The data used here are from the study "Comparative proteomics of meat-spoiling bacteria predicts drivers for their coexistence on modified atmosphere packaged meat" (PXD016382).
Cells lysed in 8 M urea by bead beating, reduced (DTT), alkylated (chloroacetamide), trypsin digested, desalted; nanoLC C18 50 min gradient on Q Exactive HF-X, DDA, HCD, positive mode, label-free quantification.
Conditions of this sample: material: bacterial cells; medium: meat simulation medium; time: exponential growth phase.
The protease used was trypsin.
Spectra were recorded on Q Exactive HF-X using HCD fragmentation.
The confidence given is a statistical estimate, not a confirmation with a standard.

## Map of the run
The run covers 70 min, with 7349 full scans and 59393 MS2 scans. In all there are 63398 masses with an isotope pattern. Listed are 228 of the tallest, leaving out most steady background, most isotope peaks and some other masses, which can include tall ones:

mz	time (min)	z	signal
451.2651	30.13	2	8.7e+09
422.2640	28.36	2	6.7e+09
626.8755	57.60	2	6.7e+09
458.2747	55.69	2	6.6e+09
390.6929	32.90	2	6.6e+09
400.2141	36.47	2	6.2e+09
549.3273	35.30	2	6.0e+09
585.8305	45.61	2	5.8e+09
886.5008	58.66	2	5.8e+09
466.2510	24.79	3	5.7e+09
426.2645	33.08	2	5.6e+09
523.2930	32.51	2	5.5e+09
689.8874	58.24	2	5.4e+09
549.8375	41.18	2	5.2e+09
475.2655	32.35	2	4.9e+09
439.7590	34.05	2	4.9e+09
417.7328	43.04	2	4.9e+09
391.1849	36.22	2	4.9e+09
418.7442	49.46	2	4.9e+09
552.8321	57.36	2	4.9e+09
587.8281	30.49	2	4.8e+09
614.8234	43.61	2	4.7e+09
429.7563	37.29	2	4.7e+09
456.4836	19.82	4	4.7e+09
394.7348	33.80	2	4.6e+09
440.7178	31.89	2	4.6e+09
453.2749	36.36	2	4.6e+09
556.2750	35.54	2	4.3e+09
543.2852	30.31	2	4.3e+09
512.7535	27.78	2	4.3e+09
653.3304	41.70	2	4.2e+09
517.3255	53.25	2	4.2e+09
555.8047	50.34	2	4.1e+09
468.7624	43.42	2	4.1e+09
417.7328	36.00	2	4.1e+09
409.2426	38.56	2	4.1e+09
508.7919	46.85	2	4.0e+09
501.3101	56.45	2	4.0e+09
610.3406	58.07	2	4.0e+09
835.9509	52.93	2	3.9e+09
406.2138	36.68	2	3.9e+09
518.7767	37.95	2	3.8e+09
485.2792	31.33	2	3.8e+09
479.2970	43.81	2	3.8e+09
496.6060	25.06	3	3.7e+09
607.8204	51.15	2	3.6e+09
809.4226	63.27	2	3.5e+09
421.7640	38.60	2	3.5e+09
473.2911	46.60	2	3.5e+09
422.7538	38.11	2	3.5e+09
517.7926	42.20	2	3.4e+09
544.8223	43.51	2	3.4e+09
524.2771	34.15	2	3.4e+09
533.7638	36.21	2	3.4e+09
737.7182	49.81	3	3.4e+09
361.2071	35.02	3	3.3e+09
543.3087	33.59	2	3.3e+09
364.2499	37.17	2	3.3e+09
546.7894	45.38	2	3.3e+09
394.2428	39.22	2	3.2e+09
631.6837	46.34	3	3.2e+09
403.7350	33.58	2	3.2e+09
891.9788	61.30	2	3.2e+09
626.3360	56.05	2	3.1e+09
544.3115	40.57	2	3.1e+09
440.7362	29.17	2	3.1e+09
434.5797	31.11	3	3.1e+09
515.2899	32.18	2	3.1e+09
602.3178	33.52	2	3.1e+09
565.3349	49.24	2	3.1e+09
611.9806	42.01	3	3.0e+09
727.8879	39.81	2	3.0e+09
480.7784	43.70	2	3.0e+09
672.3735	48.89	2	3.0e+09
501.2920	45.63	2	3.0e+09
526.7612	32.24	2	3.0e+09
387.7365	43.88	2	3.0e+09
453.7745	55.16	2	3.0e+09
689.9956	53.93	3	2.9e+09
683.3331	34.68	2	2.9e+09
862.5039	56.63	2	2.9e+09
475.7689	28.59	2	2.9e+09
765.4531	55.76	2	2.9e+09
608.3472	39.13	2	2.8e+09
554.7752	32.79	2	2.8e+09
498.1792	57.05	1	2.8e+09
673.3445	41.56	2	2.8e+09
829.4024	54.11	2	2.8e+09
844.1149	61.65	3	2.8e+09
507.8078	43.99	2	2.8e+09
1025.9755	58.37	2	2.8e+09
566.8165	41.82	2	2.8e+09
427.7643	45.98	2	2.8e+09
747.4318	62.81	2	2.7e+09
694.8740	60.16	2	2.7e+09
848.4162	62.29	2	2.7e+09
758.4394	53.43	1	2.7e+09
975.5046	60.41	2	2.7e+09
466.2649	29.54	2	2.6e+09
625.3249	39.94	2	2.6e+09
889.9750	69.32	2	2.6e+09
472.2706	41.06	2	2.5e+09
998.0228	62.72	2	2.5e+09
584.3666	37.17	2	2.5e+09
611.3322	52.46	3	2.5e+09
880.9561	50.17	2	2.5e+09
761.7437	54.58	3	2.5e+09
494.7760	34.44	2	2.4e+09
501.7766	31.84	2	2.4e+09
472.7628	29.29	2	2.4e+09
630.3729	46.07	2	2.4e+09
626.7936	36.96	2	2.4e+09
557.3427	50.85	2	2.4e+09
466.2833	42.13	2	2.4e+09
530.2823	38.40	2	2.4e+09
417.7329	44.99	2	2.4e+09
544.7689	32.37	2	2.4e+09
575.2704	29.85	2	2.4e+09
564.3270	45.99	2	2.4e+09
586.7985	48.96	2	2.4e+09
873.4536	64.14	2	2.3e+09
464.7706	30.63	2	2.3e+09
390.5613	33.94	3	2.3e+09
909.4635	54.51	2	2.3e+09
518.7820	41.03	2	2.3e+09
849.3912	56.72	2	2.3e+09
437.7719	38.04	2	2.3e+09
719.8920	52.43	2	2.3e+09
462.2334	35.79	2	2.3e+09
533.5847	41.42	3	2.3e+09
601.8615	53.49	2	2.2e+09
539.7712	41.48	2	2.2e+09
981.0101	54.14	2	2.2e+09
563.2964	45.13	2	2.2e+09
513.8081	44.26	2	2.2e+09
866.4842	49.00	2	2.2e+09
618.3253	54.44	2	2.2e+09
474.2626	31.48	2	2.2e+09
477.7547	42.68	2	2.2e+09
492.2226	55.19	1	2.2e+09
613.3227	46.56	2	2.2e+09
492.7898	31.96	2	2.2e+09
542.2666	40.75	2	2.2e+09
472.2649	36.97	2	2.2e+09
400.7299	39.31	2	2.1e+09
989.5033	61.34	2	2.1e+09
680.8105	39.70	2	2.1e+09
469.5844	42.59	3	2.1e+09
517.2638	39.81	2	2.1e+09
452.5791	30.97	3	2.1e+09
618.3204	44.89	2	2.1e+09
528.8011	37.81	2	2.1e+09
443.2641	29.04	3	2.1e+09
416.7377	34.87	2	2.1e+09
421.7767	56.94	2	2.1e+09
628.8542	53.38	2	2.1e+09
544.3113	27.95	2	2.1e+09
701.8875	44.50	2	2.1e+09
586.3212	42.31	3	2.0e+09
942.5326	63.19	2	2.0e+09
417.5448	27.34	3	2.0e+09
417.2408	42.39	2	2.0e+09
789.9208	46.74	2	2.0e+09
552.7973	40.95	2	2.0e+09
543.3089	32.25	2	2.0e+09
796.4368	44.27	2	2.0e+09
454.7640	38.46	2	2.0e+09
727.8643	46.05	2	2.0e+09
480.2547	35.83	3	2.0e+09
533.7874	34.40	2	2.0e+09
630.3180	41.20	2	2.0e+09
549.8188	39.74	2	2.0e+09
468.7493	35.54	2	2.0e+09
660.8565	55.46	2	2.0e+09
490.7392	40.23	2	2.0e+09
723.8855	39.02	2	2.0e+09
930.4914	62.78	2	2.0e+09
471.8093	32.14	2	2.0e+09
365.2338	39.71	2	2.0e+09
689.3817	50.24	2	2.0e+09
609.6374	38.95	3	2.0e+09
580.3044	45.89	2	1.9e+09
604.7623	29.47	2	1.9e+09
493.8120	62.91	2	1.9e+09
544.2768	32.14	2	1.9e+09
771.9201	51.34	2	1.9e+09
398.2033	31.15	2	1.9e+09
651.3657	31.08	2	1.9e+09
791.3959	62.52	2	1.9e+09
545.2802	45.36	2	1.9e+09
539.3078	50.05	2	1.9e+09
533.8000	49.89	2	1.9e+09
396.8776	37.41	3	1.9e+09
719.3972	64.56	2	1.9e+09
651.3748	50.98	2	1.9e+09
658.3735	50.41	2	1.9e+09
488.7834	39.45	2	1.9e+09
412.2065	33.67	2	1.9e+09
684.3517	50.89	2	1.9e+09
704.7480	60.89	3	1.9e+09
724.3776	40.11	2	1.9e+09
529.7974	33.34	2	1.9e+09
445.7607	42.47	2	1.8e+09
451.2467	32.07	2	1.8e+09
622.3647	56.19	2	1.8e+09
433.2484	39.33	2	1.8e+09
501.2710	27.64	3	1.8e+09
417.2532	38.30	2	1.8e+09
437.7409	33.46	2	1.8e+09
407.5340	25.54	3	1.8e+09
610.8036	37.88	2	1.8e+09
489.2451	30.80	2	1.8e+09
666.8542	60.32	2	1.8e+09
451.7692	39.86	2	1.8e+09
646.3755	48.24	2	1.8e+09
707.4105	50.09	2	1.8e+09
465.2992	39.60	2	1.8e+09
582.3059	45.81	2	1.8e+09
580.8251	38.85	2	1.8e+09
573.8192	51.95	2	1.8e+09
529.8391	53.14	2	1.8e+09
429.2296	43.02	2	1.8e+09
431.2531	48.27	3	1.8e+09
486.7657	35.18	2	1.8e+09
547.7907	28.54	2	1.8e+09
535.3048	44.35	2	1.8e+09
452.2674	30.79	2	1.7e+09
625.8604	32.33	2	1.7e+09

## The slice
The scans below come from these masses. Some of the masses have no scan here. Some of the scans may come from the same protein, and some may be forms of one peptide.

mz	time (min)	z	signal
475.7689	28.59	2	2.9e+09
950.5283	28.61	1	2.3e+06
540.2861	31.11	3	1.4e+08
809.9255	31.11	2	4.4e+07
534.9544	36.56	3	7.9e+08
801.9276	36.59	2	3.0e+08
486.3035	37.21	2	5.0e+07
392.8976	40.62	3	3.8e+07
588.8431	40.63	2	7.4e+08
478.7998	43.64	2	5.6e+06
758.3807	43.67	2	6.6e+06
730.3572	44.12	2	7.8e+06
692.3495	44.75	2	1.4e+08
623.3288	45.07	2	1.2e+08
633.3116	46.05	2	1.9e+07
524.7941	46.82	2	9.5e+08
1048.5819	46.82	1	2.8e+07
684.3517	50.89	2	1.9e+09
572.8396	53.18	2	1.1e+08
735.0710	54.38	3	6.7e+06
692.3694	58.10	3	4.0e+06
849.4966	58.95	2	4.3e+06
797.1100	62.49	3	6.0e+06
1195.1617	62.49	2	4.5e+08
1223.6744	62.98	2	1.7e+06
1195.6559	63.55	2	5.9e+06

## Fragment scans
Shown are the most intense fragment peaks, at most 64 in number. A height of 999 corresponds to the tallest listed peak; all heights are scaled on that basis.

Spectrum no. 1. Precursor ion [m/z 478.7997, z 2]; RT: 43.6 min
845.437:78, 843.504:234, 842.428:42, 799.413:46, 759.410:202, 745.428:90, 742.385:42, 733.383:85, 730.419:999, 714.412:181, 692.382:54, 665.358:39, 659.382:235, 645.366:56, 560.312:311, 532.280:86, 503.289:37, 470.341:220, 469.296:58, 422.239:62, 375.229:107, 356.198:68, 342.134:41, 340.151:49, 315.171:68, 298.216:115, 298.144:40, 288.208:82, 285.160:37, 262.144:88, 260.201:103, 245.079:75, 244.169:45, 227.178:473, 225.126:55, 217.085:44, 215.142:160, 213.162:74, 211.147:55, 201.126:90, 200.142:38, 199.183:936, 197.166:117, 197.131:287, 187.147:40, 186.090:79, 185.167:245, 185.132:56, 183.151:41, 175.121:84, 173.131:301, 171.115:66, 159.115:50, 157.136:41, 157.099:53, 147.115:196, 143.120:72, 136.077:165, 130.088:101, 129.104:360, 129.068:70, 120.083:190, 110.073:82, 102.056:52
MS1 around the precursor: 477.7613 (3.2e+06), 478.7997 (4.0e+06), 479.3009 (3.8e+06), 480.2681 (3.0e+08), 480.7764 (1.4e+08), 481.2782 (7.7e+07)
Fragment assignments:
147.115 y1 +K
262.144 y2 +D
375.229 y3 +L
503.289 y4 +Q
560.312 y5 +G
659.382 y6 +V
730.419 y7 +A
843.504 y8 +L
227.178 b2 +IL
298.216 b3 +A
129.104 y1-H2O
130.088 y1-NH3
199.183 a2
143.120 internal AV-CO
157.099 internal VG
157.136 internal LA-CO
171.115 internal AV
185.132 internal LA
186.090 internal GQ
285.160 internal VGQ
356.198 internal AVGQ
Call: ILAVGQLDK
Reliability: 99%
Other contenders: none found
From: Large ribosomal subunit protein uL15 (rplO, A0A9Q3SXZ0)

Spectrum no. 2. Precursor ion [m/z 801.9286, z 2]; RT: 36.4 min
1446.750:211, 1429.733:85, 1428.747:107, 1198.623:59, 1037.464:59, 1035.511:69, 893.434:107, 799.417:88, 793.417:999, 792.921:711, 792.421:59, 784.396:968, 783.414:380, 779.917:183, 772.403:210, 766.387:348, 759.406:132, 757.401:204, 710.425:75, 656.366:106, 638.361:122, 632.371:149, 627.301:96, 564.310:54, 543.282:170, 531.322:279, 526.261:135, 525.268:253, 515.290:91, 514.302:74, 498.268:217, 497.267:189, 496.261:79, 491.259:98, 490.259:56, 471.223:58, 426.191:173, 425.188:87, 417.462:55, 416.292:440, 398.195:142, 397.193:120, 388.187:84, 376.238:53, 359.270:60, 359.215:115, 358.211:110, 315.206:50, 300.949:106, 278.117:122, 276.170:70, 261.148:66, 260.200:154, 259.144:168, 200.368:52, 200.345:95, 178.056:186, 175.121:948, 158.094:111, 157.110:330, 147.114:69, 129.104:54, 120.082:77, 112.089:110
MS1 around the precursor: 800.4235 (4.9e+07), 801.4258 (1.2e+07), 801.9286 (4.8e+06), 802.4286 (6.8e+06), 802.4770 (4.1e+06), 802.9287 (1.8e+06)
Fragment assignments:
175.121 y1 +R
1446.750 y13
710.425 b6
1198.623 b11
158.094 y1-NH3
388.187 y3-NH3
491.259 b9-H2O 2+
792.921 precursor-H2O 2+
793.417 precursor-NH3 2+
Call: RPIITEASMAQTER
Reliability: 90%
Other contenders: none found
From: Large ribosomal subunit protein uL23 (rplW, A0A9Q3SWX2)

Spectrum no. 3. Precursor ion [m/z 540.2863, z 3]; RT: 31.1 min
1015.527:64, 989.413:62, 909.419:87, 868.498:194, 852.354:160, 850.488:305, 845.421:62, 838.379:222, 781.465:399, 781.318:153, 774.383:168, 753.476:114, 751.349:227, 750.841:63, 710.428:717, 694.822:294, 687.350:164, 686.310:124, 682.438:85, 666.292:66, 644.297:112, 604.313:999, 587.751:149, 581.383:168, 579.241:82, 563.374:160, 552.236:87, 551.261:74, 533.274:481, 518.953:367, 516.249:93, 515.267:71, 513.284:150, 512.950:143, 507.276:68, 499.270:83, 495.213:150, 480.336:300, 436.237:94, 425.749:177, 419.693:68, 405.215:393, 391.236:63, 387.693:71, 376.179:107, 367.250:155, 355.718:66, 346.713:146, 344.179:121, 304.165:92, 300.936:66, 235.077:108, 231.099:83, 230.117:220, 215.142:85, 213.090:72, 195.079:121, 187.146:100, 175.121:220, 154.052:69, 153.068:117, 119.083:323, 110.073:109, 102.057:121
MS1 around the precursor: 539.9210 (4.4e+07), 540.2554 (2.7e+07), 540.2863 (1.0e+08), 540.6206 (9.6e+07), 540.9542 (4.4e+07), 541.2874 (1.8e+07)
Fragment assignments:
175.121 y1 +R
304.165 y2 +E
405.215 y3 +T
533.274 y4 +Q
604.313 y5 +A
751.349 y6 +M(ox)
376.179 y6 2+
838.379 y7 +S
419.693 y7 2+
909.419 y8 +A
367.250 b3 +RPI
480.336 b4 +I
581.383 b5 +T
710.428 b6 +E
355.718 b6 2+
781.465 b7 +A
391.236 b7 2+
868.498 b8 +S
1015.527 b9 +M(ox)
515.267 y4-H2O
516.249 y4-NH3
687.350 y6-CH4SO
344.179 y6-CH4SO 2+
774.383 y7-CH4SO
387.693 y7-CH4SO 2+
845.421 y8-CH4SO
563.374 b5-H2O
346.713 b6-H2O 2+
850.488 b8-H2O
425.749 b8-H2O 2+
499.270 b9-H2O 2+
518.953 precursor-CH4SO 3+
187.146 internal IT-CO
213.090 internal TE-H2O
215.142 internal IT
231.099 internal TE
235.077 internal SM(ox)
102.057 immonium E
Call: RPIITEASM(ox)AQTER
Reliability: 99%
Other contenders: none found
From: Large ribosomal subunit protein uL23 (rplW, A0A9Q3SWX2)
Likely interfering peptide: TQTLANHADDDNFR [z=3] - b2 230.117, y3 436.237, y4 551.261, y5 666.292, y6 781.318, y7 852.354, y8 989.413

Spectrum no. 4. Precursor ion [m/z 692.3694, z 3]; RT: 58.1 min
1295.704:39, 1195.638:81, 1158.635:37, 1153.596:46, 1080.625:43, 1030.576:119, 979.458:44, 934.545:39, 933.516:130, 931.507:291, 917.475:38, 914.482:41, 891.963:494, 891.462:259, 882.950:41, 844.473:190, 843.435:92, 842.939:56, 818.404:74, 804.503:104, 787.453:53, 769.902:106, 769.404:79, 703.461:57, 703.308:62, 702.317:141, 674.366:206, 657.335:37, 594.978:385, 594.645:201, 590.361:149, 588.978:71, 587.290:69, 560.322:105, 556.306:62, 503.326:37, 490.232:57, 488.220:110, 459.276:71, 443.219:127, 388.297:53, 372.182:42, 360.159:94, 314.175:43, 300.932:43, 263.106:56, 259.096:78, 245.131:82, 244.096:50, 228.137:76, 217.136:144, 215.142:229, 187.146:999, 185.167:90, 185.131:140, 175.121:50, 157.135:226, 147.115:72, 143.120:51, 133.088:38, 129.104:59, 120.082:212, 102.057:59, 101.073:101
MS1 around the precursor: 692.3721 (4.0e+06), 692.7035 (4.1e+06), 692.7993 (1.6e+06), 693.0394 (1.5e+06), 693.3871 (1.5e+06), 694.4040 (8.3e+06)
Fragment assignments:
175.121 y1 +R
459.276 y4 +ANV
560.322 y5 +T
674.366 y6 +N
787.453 y7 +L
844.473 y8 +G
931.507 y9 +S
1030.576 y10 +V
1158.635 y11 +Q
185.131 b2 +AI
314.175 b3 +E
443.219 b4 +E
556.306 b5 +I
818.404 b7 +FD
917.475 b8 +V
657.335 y6-NH3
914.482 y9-NH3
157.135 a2
372.182 internal IEE
490.232 internal FDVQ
101.073 immonium Q
102.057 immonium E
120.082 immonium F
Call: AIEEIFDVQVSGLNTANVR
Reliability: 90%
Other contenders: none found
From: Large ribosomal subunit protein uL23 (rplW, A0A9Q3SWX2)

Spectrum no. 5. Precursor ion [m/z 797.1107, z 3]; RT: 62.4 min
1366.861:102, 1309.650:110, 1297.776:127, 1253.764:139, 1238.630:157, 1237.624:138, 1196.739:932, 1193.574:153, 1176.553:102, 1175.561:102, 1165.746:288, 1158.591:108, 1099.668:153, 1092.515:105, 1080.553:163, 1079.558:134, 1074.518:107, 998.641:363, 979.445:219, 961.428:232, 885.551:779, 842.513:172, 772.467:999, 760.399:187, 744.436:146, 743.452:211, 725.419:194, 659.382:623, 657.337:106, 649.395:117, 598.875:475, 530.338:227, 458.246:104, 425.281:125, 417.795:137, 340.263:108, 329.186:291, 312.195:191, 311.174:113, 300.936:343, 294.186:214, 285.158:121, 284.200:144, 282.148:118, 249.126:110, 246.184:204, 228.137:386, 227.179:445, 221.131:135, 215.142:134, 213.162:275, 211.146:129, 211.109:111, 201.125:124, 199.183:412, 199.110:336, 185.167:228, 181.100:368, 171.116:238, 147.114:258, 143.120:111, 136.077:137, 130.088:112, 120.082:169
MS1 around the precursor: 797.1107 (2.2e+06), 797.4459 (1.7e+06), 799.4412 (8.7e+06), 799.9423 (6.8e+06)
Fragment assignments:
147.114 y1 +K
246.184 y2 +V
530.338 y5 +NGI
659.382 y6 +E
772.467 y7 +I
885.551 y8 +L
998.641 y9 +L
1099.668 y10 +T
1196.739 y11 +P
598.875 y11 2+
1297.776 y12 +T
649.395 y12 2+
228.137 b2 +LN
329.186 b3 +T
979.445 b9
1092.515 b10 +I
1193.574 b11 +T
130.088 y1-NH3
211.109 b2-NH3
311.174 b3-H2O
458.246 b4-H2O
961.428 b9-H2O
1074.518 b10-H2O
1175.561 b11-H2O
1176.553 b11-NH3
143.120 internal GI-CO
171.116 internal GI
181.100 internal TP-H2O
185.167 internal IV-CO
199.110 internal TP
199.183 internal LL-CO
213.162 internal IV
215.142 internal IT
221.131 internal TF-CO
227.179 internal LL
249.126 internal TF
285.158 internal NGI
294.186 internal ITP-H2O
312.195 internal ITP
340.263 internal LLI
425.281 internal PTLL
120.082 immonium F
Call: LNTFTDGTEITPTLLIENGIVK
Reliability: 99%
Other contenders: none found
From: Large ribosomal subunit protein uL15 (rplO, A0A9Q3SXZ0)

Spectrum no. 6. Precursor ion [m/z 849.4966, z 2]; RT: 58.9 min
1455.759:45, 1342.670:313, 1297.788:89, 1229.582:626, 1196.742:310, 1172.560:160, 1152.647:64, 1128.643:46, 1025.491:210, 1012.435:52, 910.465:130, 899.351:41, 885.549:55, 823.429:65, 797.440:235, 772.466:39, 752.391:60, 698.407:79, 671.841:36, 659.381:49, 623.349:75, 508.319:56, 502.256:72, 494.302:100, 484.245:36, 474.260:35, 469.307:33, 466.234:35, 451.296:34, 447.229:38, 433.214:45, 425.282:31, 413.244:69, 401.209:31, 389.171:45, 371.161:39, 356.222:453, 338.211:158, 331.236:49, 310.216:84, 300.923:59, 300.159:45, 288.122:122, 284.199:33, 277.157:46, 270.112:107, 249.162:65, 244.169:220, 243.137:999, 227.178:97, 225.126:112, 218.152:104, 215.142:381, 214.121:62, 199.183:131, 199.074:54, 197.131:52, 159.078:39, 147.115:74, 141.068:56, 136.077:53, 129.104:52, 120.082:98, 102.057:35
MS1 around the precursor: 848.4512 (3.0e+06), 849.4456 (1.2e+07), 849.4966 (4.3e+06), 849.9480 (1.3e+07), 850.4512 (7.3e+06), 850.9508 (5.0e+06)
Against scan 5, this peptide measures about 691.33 Da lighter. Shared peaks include that scan's y1, y6, y7, y8, y11 and y12.
Fragment assignments:
147.115 y1 +K
659.381 y6
772.466 y7 +I
885.549 y8 +L
1196.742 y11 +PTL
1297.788 y12 +T
159.078 b2 +GT
288.122 b3 +E
401.209 b4 +I
502.256 b5 +T
129.104 y1-H2O
141.068 b2-H2O
270.112 b3-H2O
484.245 b5-H2O
474.260 a5
102.057 immonium E
Call: GTEITPTLLIENGIVK
Reliability: 90%
Other contenders: none found
From: Large ribosomal subunit protein uL15 (rplO, A0A9Q3SXZ0)

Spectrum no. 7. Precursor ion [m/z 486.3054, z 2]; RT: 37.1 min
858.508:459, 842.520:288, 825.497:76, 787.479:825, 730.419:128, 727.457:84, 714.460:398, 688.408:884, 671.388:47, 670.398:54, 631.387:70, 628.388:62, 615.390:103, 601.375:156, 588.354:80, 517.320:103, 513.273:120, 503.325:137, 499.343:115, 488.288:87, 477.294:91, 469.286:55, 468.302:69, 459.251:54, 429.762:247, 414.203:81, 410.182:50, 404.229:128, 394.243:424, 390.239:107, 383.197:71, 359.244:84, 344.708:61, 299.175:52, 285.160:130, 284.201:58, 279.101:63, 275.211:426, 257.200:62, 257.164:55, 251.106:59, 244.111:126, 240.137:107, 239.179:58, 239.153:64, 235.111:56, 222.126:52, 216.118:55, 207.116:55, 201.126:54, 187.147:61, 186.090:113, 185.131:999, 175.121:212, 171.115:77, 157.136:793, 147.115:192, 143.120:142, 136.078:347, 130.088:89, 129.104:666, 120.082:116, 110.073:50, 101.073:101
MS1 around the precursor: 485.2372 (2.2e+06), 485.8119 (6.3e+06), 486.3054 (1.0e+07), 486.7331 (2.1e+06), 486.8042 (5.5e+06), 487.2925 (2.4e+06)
Fragment assignments:
147.115 y1 +K
275.211 y2 +K
390.239 y3 +D
503.325 y4 +L
631.387 y5 +Q
688.408 y6 +G
344.708 y6 2+
787.479 y7 +V
394.243 y7 2+
858.508 y8 +A
429.762 y8 2+
185.131 b2 +LA
284.201 b3 +V
469.286 b5 +GQ
825.497 b8 +LDK
129.104 y1-H2O
130.088 y1-NH3
257.200 y2-H2O
670.398 y6-H2O
671.388 y6-NH3
157.136 a2
477.294 precursor-H2O 2+
143.120 internal AV-CO
171.115 internal AV
186.090 internal GQ
285.160 internal VGQ
299.175 internal GQL
414.203 internal GQLD
101.073 immonium Q
Call: LAVGQLDKK
Reliability: 99%
Other contenders: none found
From: Large ribosomal subunit protein uL15 (rplO, A0A9Q3SXZ0)

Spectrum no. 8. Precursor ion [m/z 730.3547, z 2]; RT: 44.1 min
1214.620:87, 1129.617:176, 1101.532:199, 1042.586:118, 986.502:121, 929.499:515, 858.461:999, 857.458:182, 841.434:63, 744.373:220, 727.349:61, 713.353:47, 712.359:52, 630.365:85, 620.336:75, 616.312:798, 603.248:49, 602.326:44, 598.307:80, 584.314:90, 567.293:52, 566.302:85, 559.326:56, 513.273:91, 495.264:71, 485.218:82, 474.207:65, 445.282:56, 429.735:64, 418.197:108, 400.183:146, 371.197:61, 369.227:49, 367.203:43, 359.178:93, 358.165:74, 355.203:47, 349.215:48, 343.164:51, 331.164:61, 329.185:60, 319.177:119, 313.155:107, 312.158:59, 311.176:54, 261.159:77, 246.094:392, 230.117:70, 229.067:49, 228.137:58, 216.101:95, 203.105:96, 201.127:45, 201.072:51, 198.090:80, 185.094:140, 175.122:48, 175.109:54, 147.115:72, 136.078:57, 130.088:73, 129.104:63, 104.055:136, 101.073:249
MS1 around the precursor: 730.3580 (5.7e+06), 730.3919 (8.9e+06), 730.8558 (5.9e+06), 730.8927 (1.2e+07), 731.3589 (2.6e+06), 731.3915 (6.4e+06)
Fragment assignments:
175.122 y1 +R
319.177 y3 +GS
616.312 y6 +PAE
744.373 y7 +Q
857.458 y8 +L
986.502 y9 +E
1101.532 y10 +N(deam)
1214.620 y11 +L
246.094 b2 +MN
359.178 b3 +L
474.207 b4 +N(deam)
603.248 b5 +E
598.307 y6-H2O
727.349 y7-NH3
229.067 b2-NH3
343.164 internal NLN(deam)
358.165 internal LN(deam)E
371.197 internal ELQ
101.073 immonium Q
104.055 immonium M
Call: MNLN(deam)ELQPAEGSR
Reliability: 99%
Other contenders: none found
From: Large ribosomal subunit protein uL15 (rplO, A0A9Q3SXZ0)

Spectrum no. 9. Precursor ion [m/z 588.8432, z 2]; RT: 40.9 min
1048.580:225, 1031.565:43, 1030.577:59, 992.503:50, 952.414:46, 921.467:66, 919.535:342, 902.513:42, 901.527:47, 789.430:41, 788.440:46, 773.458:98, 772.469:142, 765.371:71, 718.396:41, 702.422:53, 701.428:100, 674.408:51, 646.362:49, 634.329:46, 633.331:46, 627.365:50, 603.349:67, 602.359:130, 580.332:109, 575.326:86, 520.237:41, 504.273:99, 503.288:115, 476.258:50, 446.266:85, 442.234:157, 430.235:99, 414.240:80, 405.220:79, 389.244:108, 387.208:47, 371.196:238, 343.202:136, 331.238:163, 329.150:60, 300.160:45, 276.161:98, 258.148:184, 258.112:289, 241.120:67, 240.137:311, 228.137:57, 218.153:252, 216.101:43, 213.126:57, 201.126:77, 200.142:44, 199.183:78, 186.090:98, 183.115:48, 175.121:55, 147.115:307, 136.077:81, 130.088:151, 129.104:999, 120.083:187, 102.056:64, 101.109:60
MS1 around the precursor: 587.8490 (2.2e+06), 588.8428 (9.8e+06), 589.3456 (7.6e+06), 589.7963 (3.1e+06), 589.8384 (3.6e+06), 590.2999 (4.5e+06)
Fragment assignments:
147.115 y1 +K
276.161 y2 +E
389.244 y3 +L
503.288 y4 +N
602.359 y5 +V
701.428 y6 +V
772.469 y7 +A
919.535 y8 +F
1048.580 y9 +E
258.148 b2 +KE
405.220 b3 +F
476.258 b4 +A
575.326 b5 +V
788.440 b7 +VN
901.527 b8 +L
1030.577 b9 +E
129.104 y1-H2O
130.088 y1-NH3
902.513 y8-NH3
240.137 b2-H2O
241.120 b2-NH3
387.208 b3-H2O
101.109 a1
580.332 precursor-NH3 2+
200.142 internal NL-CO
228.137 internal NL
102.056 immonium E
120.083 immonium F
Call: KEFAVVNLEK
Reliability: 99%
Other contenders: none found
From: Large ribosomal subunit protein uL15 (rplO, A0A9Q3SXZ0)

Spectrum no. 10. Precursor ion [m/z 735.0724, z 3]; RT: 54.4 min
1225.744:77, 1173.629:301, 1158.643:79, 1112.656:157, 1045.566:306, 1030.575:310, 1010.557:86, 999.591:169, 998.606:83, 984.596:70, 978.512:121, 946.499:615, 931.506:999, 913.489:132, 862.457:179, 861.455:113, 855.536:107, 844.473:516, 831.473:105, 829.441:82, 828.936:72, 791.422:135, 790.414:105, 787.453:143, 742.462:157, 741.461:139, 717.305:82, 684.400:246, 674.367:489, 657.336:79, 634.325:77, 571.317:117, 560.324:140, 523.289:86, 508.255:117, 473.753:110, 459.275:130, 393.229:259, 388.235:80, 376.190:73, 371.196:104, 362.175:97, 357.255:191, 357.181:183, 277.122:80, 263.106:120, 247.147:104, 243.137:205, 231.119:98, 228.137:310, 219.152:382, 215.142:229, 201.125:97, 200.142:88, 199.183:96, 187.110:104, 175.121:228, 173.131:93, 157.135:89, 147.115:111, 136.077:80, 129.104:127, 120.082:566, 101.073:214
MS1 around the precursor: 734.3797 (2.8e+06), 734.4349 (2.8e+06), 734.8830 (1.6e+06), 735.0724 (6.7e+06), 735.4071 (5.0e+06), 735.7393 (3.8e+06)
Against scan 4, this peptide measures about 128.11 Da heavier. Recurring here: scan 4's y4, y5, y6, y7, y8, y9, y10 and y11. Moved by the same mass: scan 4's b4 to 571.317 (b5 here), b5 to 684.400 (b6 here), b7 to 946.499 (b8 here), b8 to 1045.566 (b9 here).
Fragment assignments:
175.121 y1 +R
388.235 y3 +NV
459.275 y4 +A
560.324 y5 +T
674.367 y6 +N
787.453 y7 +L
844.473 y8 +G
931.506 y9 +S
1030.575 y10 +V
1158.643 y11 +Q
200.142 b2 +KA
571.317 b5 +IEE
684.400 b6 +I
831.473 b7 +F
946.499 b8 +D
473.753 b8 2+
1045.566 b9 +V
523.289 b9 2+
1173.629 b10 +Q
657.336 y6-NH3
913.489 y9-H2O
187.110 internal VS
215.142 internal IE-CO
228.137 internal VQ
243.137 internal IE
263.106 internal FD
362.175 internal FDV
376.190 internal IFD
101.073 immonium Q
120.082 immonium F
Call: KAIEEIFDVQVSGLNTANVR
Reliability: 99%
Other contenders: none found
From: Large ribosomal subunit protein uL23 (rplW, A0A9Q3SWX2)

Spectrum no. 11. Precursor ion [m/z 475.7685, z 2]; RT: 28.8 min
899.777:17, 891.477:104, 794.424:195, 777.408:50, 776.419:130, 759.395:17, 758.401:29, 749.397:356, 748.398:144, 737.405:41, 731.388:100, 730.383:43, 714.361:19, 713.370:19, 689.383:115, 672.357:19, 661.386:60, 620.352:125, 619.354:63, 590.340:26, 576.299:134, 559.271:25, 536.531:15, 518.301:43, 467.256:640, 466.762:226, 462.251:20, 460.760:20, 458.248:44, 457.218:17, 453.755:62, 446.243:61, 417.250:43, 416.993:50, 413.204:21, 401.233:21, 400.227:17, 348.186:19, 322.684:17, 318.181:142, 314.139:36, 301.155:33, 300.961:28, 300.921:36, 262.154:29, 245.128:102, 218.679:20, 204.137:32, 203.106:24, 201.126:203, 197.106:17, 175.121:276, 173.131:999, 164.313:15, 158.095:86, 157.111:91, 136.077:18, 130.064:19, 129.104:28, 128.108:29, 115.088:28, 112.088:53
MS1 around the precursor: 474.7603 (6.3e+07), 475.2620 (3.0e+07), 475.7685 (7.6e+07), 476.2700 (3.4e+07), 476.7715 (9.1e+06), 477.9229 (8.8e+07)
Fragment assignments:
175.121 y1 +R
262.154 y2 +S
590.340 y5 +TNI
737.405 y6 +F
794.424 y7 +G
462.251 b4
576.299 b5 +N
689.383 b6 +I
776.419 b7 +S
157.111 y1-H2O
158.095 y1-NH3
245.128 y2-NH3
777.408 y7-NH3
197.106 b2-NH3
559.271 b5-NH3
672.357 b6-NH3
758.401 b7-H2O
759.395 b7-NH3
661.386 a6
466.762 precursor-H2O 2+
467.256 precursor-NH3 2+
112.088 immonium R-NH3
Call: RGFTNISR
Reliability: 99%
Other contenders: none found
From: Large ribosomal subunit protein uL15 (rplO, A0A9Q3SXZ0)

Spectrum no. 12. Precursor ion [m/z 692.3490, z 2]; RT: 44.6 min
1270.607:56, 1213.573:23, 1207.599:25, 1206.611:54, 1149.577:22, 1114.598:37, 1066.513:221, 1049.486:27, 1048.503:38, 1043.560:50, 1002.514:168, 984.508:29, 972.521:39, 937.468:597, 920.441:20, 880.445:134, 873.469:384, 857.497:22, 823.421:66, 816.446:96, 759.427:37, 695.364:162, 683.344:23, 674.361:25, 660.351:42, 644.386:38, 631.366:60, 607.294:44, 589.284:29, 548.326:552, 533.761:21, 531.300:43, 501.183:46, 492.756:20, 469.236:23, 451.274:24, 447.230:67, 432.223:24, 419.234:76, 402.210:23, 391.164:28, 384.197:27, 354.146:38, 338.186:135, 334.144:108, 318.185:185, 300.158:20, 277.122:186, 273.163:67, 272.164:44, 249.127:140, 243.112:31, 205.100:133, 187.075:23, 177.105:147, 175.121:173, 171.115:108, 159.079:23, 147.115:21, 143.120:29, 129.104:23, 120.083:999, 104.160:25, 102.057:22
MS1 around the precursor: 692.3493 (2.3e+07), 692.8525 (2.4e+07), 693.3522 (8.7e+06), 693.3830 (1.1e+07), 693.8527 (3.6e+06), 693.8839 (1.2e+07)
Fragment assignments:
175.121 y1 +R
338.186 y2 +Y
451.274 y3 +L
548.326 y4 +P
695.364 y5 +M(ox)
823.421 y6 +Q
880.445 y7 +G
937.468 y8 +G
469.236 y8 2+
1066.513 y9 +E
533.761 y9 2+
1213.573 y10 +F
607.294 y10 2+
1270.607 y11 +G
171.115 b2 +LG
318.185 b3 +F
447.230 b4 +E
531.300 y4-NH3
631.366 y5-CH4SO
759.427 y6-CH4SO
816.446 y7-CH4SO
873.469 y8-CH4SO
920.441 y8-NH3
1002.514 y9-CH4SO
1048.503 y9-H2O
1049.486 y9-NH3
1149.577 y10-CH4SO
1206.611 y11-CH4SO
143.120 a2
419.234 a4
660.351 precursor-CH4SO 2+
683.344 precursor-H2O 2+
159.079 internal EG-CO
177.105 internal GF-CO
187.075 internal EG
205.100 internal GF
243.112 internal GGQ
249.127 internal FE-CO
277.122 internal FE
334.144 internal GFE
391.164 internal GFEG
102.057 immonium E
120.083 immonium F
Call: LGFEGGQM(ox)PLYR
Reliability: 99%
Other contenders: none found
From: Large ribosomal subunit protein uL15 (rplO, A0A9Q3SXZ0)

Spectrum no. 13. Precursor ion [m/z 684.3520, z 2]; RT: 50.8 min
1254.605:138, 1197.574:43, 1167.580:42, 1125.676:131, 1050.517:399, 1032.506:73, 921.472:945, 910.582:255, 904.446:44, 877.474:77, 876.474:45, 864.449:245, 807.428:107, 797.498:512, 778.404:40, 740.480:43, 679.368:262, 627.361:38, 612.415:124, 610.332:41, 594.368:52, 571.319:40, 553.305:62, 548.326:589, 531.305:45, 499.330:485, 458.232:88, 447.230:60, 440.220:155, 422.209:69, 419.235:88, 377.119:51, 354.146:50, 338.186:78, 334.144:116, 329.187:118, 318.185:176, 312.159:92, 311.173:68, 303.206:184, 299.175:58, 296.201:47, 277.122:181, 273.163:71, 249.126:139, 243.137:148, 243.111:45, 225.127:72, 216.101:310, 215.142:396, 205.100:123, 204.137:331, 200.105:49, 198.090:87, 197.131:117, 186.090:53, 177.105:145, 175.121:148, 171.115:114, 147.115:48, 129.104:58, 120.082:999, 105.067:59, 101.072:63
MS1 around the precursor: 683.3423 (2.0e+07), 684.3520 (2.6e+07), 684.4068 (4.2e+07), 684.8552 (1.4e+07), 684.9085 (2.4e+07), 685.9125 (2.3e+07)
Compared with scan 12, this peptide measures about 15.99 Da lighter. Shared peaks include that scan's b2, b3, b4, y1, y2 and y4. Moved by the same mass: that scan's y5 to 679.368, y6 to 807.428, y7 to 864.449, y8 to 921.472, y9 to 1050.517.
Fragment assignments:
175.121 y1 +R
338.186 y2 +Y
548.326 y4 +PL
679.368 y5 +M
807.428 y6 +Q
864.449 y7 +G
921.472 y8 +G
1050.517 y9 +E
1254.605 y11 +GF
171.115 b2 +LG
318.185 b3 +F
447.230 b4 +E
904.446 y8-NH3
1032.506 y9-H2O
419.235 a4
177.105 internal GF-CO
186.090 internal GQ
205.100 internal GF
243.111 internal GGQ
249.126 internal FE-CO
277.122 internal FE
334.144 internal GFE
101.072 immonium Q
120.082 immonium F
Call: LGFEGGQMPLYR
Reliability: 99%
Other contenders: none found
From: Large ribosomal subunit protein uL15 (rplO, A0A9Q3SXZ0)
Likely interfering peptide: EISQLGQLPVVGK [z=2] - y1 147.115, y2 204.137, b2 243.137, y3 303.206, b4 458.232, y5 499.330, b5 571.319, y6 612.415, y7 740.480, y8 797.498, y9 910.582, y11 1125.676

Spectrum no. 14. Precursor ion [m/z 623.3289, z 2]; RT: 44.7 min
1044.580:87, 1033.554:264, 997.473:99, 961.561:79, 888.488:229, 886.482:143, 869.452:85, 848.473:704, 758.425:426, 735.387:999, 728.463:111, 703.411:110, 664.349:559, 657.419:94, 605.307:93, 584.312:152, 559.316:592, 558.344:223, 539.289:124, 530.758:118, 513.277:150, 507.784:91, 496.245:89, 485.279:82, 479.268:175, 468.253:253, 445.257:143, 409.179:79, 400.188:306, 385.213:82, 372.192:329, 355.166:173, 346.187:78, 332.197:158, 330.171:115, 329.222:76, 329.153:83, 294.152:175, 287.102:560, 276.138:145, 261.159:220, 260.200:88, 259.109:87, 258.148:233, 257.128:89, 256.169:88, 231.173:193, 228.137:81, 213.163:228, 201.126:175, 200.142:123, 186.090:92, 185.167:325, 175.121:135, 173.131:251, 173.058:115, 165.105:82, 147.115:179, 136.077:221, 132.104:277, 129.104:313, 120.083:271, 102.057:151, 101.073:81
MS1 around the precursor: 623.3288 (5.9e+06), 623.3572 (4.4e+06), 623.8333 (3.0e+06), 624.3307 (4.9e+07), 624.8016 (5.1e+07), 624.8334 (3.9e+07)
Fragment assignments:
132.104 y1 +I
231.173 y2 +V
256.169 b3 +AAI
385.213 b4 +E
513.277 b5 +Q
584.312 b6 +A
213.163 y2-H2O
496.245 b5-NH3
997.473 b11-H2O
485.279 a5
101.073 immonium Q
102.057 immonium E
Call: AAIEQAGGSTEVI
Reliability: 90%
Other contenders: none found
From: Large ribosomal subunit protein uL15 (rplO, A0A9Q3SXZ0)

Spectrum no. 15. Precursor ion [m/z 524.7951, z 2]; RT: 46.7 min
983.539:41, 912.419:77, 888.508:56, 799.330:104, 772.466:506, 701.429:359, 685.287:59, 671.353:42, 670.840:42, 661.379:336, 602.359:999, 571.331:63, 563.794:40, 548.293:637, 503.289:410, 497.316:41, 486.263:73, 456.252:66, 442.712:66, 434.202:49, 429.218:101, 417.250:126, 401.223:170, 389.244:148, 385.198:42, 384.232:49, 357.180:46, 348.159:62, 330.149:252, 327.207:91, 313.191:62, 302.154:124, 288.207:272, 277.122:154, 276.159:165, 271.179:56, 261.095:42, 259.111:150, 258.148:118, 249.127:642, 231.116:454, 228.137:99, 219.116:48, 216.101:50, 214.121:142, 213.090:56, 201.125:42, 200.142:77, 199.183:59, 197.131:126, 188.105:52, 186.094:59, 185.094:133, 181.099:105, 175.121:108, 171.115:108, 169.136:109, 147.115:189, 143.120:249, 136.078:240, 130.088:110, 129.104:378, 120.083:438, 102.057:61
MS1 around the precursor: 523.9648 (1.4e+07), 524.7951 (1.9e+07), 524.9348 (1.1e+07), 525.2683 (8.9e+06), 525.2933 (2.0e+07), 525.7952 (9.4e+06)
Against scan 9, the neutral mass is about 128.10 Da lighter. The peaks in common include that scan's y1, y2, y3, y4, y5, y6 and y7. Moved by the same mass: scan 9's b3 to 277.122 (b2 here), b4 to 348.159 (b3 here).
Fragment assignments:
147.115 y1 +K
276.159 y2 +E
389.244 y3 +L
503.289 y4 +N
602.359 y5 +V
701.429 y6 +V
772.466 y7 +A
277.122 b2 +EF
348.159 b3 +A
129.104 y1-H2O
130.088 y1-NH3
258.148 y2-H2O
486.263 y4-NH3
259.111 b2-H2O
330.149 b3-H2O
429.218 b4-H2O
102.057 a1
249.127 a2
143.120 internal AV-CO
171.115 internal AV
200.142 internal NL-CO
214.121 internal VN
219.116 internal FA
228.137 internal NL
313.191 internal VVN
327.207 internal VNL
357.180 internal NLE
384.232 internal AVVN
456.252 internal VNLE
120.083 immonium F
Call: EFAVVNLEK
Reliability: 99%
Other contenders: none found
From: Large ribosomal subunit protein uL15 (rplO, A0A9Q3SXZ0)
Likely interfering peptide: DPNDDKNIIMEIR [z=3] - y1 175.121, b2 213.090, y2 288.207, y3 417.250, y4 548.293, y5 661.379, b6 685.287, b7 799.330, y7 888.508, b8 912.419

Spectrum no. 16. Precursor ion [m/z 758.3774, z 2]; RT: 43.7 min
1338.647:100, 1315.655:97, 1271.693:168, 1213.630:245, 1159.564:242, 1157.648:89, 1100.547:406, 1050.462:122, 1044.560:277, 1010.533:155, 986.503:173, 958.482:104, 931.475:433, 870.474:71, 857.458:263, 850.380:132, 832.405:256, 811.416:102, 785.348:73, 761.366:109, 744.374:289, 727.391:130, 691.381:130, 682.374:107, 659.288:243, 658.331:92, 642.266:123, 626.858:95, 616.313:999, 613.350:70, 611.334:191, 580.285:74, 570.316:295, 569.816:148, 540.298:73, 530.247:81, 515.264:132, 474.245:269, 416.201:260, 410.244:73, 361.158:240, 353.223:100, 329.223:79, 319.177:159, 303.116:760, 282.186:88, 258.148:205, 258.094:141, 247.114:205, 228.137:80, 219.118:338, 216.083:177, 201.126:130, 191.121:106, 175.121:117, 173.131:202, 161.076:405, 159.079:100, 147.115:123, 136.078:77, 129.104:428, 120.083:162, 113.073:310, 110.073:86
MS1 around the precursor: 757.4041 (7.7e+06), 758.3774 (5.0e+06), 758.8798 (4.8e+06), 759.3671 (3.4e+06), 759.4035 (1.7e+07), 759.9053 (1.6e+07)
Compared with scan 8, the neutral mass is about 56.05 Da heavier. Shared peaks include scan 8's y1, y3, y6, y7, y8 and y9. Shifted by that mass: scan 8's b4 to 530.247, b5 to 659.288.
Fragment assignments:
175.121 y1 +R
319.177 y3 +GS
616.313 y6 +PAE
744.374 y7 +Q
857.458 y8 +L
986.503 y9 +E
1100.547 y10 +N
1213.630 y11 +L
303.116 b2 +(cam)-MN
416.201 b3 +L
530.247 b4 +N
659.288 b5 +E
642.266 b5-NH3
161.076 a1
410.244 internal LQPA
Call: (cam)-MNLNELQPAEGSR
Reliability: 60%
Other contenders: M(cam)NLNELQPAEGSR, 10%
The peaks do not settle the modification site.
From: Large ribosomal subunit protein uL15 (rplO, A0A9Q3SXZ0), if the peptide is right

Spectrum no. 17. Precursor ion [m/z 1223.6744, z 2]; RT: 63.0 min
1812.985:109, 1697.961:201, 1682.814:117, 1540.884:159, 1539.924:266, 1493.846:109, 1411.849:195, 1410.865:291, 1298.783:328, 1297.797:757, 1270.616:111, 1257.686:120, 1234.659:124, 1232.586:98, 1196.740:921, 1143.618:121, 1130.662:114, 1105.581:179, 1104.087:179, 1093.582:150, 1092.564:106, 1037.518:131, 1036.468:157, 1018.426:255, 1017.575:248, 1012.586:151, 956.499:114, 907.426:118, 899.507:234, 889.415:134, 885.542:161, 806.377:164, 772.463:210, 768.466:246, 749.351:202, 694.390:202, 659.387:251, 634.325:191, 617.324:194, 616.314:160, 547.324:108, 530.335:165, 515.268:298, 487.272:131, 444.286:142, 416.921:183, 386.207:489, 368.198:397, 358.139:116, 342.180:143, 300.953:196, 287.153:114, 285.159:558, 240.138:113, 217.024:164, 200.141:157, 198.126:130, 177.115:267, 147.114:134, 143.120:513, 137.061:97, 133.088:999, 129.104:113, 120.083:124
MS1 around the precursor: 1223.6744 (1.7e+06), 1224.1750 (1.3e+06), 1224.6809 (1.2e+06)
Against scan 5, this peptide measures about 57.02 Da heavier. Shared peaks include that scan's y1, y5, y6, y7, y8, y11 and y12. Moved by the same mass: that scan's b2 to 285.159, b3 to 386.207, b9 to 1036.468.
Fragment assignments:
147.114 y1 +K
530.335 y5
659.387 y6 +E
772.463 y7 +I
885.542 y8 +L
1196.740 y11 +PTL
1297.797 y12 +T
1410.865 y13 +I
1539.924 y14 +E
1697.961 y16 +GT
1812.985 y17 +D
285.159 b2 +(cam)-LN
386.207 b3 +T
634.325 b5 +FT
749.351 b6 +D
806.377 b7 +G
907.426 b8 +T
1036.468 b9 +E
129.104 y1-H2O
368.198 b3-H2O
515.268 b4-H2O
616.314 b5-H2O
889.415 b8-H2O
1232.586 b11-H2O
143.120 a1
120.083 immonium F
Call: (cam)-LNTFTDGTEITPTLLIENGIVK
Reliability: 75%
Other contenders: none found
From: Large ribosomal subunit protein uL15 (rplO, A0A9Q3SXZ0), if the peptide is right

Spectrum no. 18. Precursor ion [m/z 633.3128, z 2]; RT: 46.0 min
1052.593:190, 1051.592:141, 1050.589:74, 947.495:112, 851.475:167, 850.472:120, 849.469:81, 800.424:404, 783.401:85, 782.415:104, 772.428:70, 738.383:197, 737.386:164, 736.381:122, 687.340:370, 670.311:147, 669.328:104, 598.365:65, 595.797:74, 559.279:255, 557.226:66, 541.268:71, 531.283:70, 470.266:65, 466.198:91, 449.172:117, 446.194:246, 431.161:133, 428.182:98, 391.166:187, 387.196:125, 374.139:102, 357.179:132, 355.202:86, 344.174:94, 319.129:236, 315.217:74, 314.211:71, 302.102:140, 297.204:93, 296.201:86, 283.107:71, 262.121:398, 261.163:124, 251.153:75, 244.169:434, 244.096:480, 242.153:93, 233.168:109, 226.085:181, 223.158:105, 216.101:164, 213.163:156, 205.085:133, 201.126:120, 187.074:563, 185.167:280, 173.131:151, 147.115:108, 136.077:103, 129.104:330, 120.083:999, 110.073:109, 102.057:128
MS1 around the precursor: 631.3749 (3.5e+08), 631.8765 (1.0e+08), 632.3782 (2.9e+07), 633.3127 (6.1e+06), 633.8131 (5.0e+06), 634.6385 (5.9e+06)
Fragment assignments:
205.085 y2 +EG
319.129 y3 +N
466.198 y4 +F
446.194 b4
559.279 b5 +I
687.340 b6 +Q
344.174 b6 2+
800.424 b7 +I
947.495 b8 +F
595.797 b10 2+ +NE
187.074 y2-H2O
302.102 y3-NH3
449.172 y4-NH3
428.182 b4-H2O
541.268 b5-H2O
669.328 b6-H2O
670.311 b6-NH3
782.415 b7-H2O
783.401 b7-NH3
531.283 a5
772.428 a7
216.101 internal NE-CO
226.085 internal NE-H2O
233.168 internal IF-CO
242.153 internal IQ
244.096 internal NE
261.163 internal IF
262.121 internal FN
357.179 internal DIQ
391.166 internal FNE
470.266 internal DIQI
102.057 immonium E
120.083 immonium F
Call: DSKDIQIFNEG
Reliability: 99%
Other contenders: none found
From: Large ribosomal subunit protein uL23 (rplW, A0A9Q3SWX2)

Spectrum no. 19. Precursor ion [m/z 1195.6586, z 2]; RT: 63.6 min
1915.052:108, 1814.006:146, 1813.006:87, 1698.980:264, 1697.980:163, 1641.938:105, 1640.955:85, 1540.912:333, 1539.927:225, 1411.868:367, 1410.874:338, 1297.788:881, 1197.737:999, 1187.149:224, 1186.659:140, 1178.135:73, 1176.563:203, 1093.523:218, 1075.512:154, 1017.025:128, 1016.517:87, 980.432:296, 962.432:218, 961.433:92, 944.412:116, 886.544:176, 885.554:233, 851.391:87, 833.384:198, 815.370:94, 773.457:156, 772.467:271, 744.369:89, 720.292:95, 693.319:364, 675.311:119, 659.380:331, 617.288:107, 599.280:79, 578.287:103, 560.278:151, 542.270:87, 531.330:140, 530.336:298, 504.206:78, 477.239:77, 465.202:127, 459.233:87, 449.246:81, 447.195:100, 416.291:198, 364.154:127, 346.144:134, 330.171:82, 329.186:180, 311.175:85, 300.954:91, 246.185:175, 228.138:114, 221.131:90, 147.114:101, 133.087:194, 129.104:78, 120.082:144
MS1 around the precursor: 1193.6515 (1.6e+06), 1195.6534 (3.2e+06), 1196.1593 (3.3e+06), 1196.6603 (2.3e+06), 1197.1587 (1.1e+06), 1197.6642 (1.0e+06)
Fragment assignments: none made
Call: no peptide assigned

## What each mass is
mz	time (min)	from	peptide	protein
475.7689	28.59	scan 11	RGFTNISR	rplO
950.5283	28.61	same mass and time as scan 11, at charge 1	RGFTNISR	rplO
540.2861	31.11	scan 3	RPIITEASM(ox)AQTER	rplW
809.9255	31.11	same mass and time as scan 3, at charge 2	RPIITEASM(ox)AQTER	rplW
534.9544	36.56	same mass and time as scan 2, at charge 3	RPIITEASMAQTER	rplW
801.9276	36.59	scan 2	RPIITEASMAQTER	rplW
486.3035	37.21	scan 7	LAVGQLDKK	rplO
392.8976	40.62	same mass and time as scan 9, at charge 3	KEFAVVNLEK	rplO
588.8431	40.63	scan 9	KEFAVVNLEK	rplO
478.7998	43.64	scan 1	ILAVGQLDK	rplO
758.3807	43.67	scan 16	(cam)-MNLNELQPAEGSR (uncertain)	rplO, if the peptide is right
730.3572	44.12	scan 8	MNLN(deam)ELQPAEGSR	rplO
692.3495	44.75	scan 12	LGFEGGQM(ox)PLYR	rplO
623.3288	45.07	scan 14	AAIEQAGGSTEVI	rplO
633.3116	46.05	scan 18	DSKDIQIFNEG	rplW
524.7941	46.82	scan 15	EFAVVNLEK	rplO
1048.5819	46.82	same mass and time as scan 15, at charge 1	EFAVVNLEK	rplO
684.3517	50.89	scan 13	LGFEGGQMPLYR	rplO
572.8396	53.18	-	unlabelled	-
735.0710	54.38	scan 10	KAIEEIFDVQVSGLNTANVR	rplW
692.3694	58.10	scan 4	AIEEIFDVQVSGLNTANVR	rplW
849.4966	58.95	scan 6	GTEITPTLLIENGIVK	rplO
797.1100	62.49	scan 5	LNTFTDGTEITPTLLIENGIVK	rplO
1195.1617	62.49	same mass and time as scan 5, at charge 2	LNTFTDGTEITPTLLIENGIVK	rplO
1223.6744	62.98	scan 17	(cam)-LNTFTDGTEITPTLLIENGIVK (uncertain)	rplO, if the peptide is right
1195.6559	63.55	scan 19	unlabelled	-

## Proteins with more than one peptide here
- Scans 1, 5, 6, 7, 8, 9, 11, 12, 13, 14 and 15: 10 peptides of Large ribosomal subunit protein uL15 (rplO, A0A9Q3SXZ0). These scans cover residues 1-13, 46-57, 62-101, 109-118 and 132-144 of its 144 residues. Scans 16 and 17 may belong here too.
- Scans 2, 3, 4, 10 and 18: 4 peptides of Large ribosomal subunit protein uL23 (rplW, A0A9Q3SWX2). These scans cover residues 9-22, 40-59 and 85-95 of its 95 residues.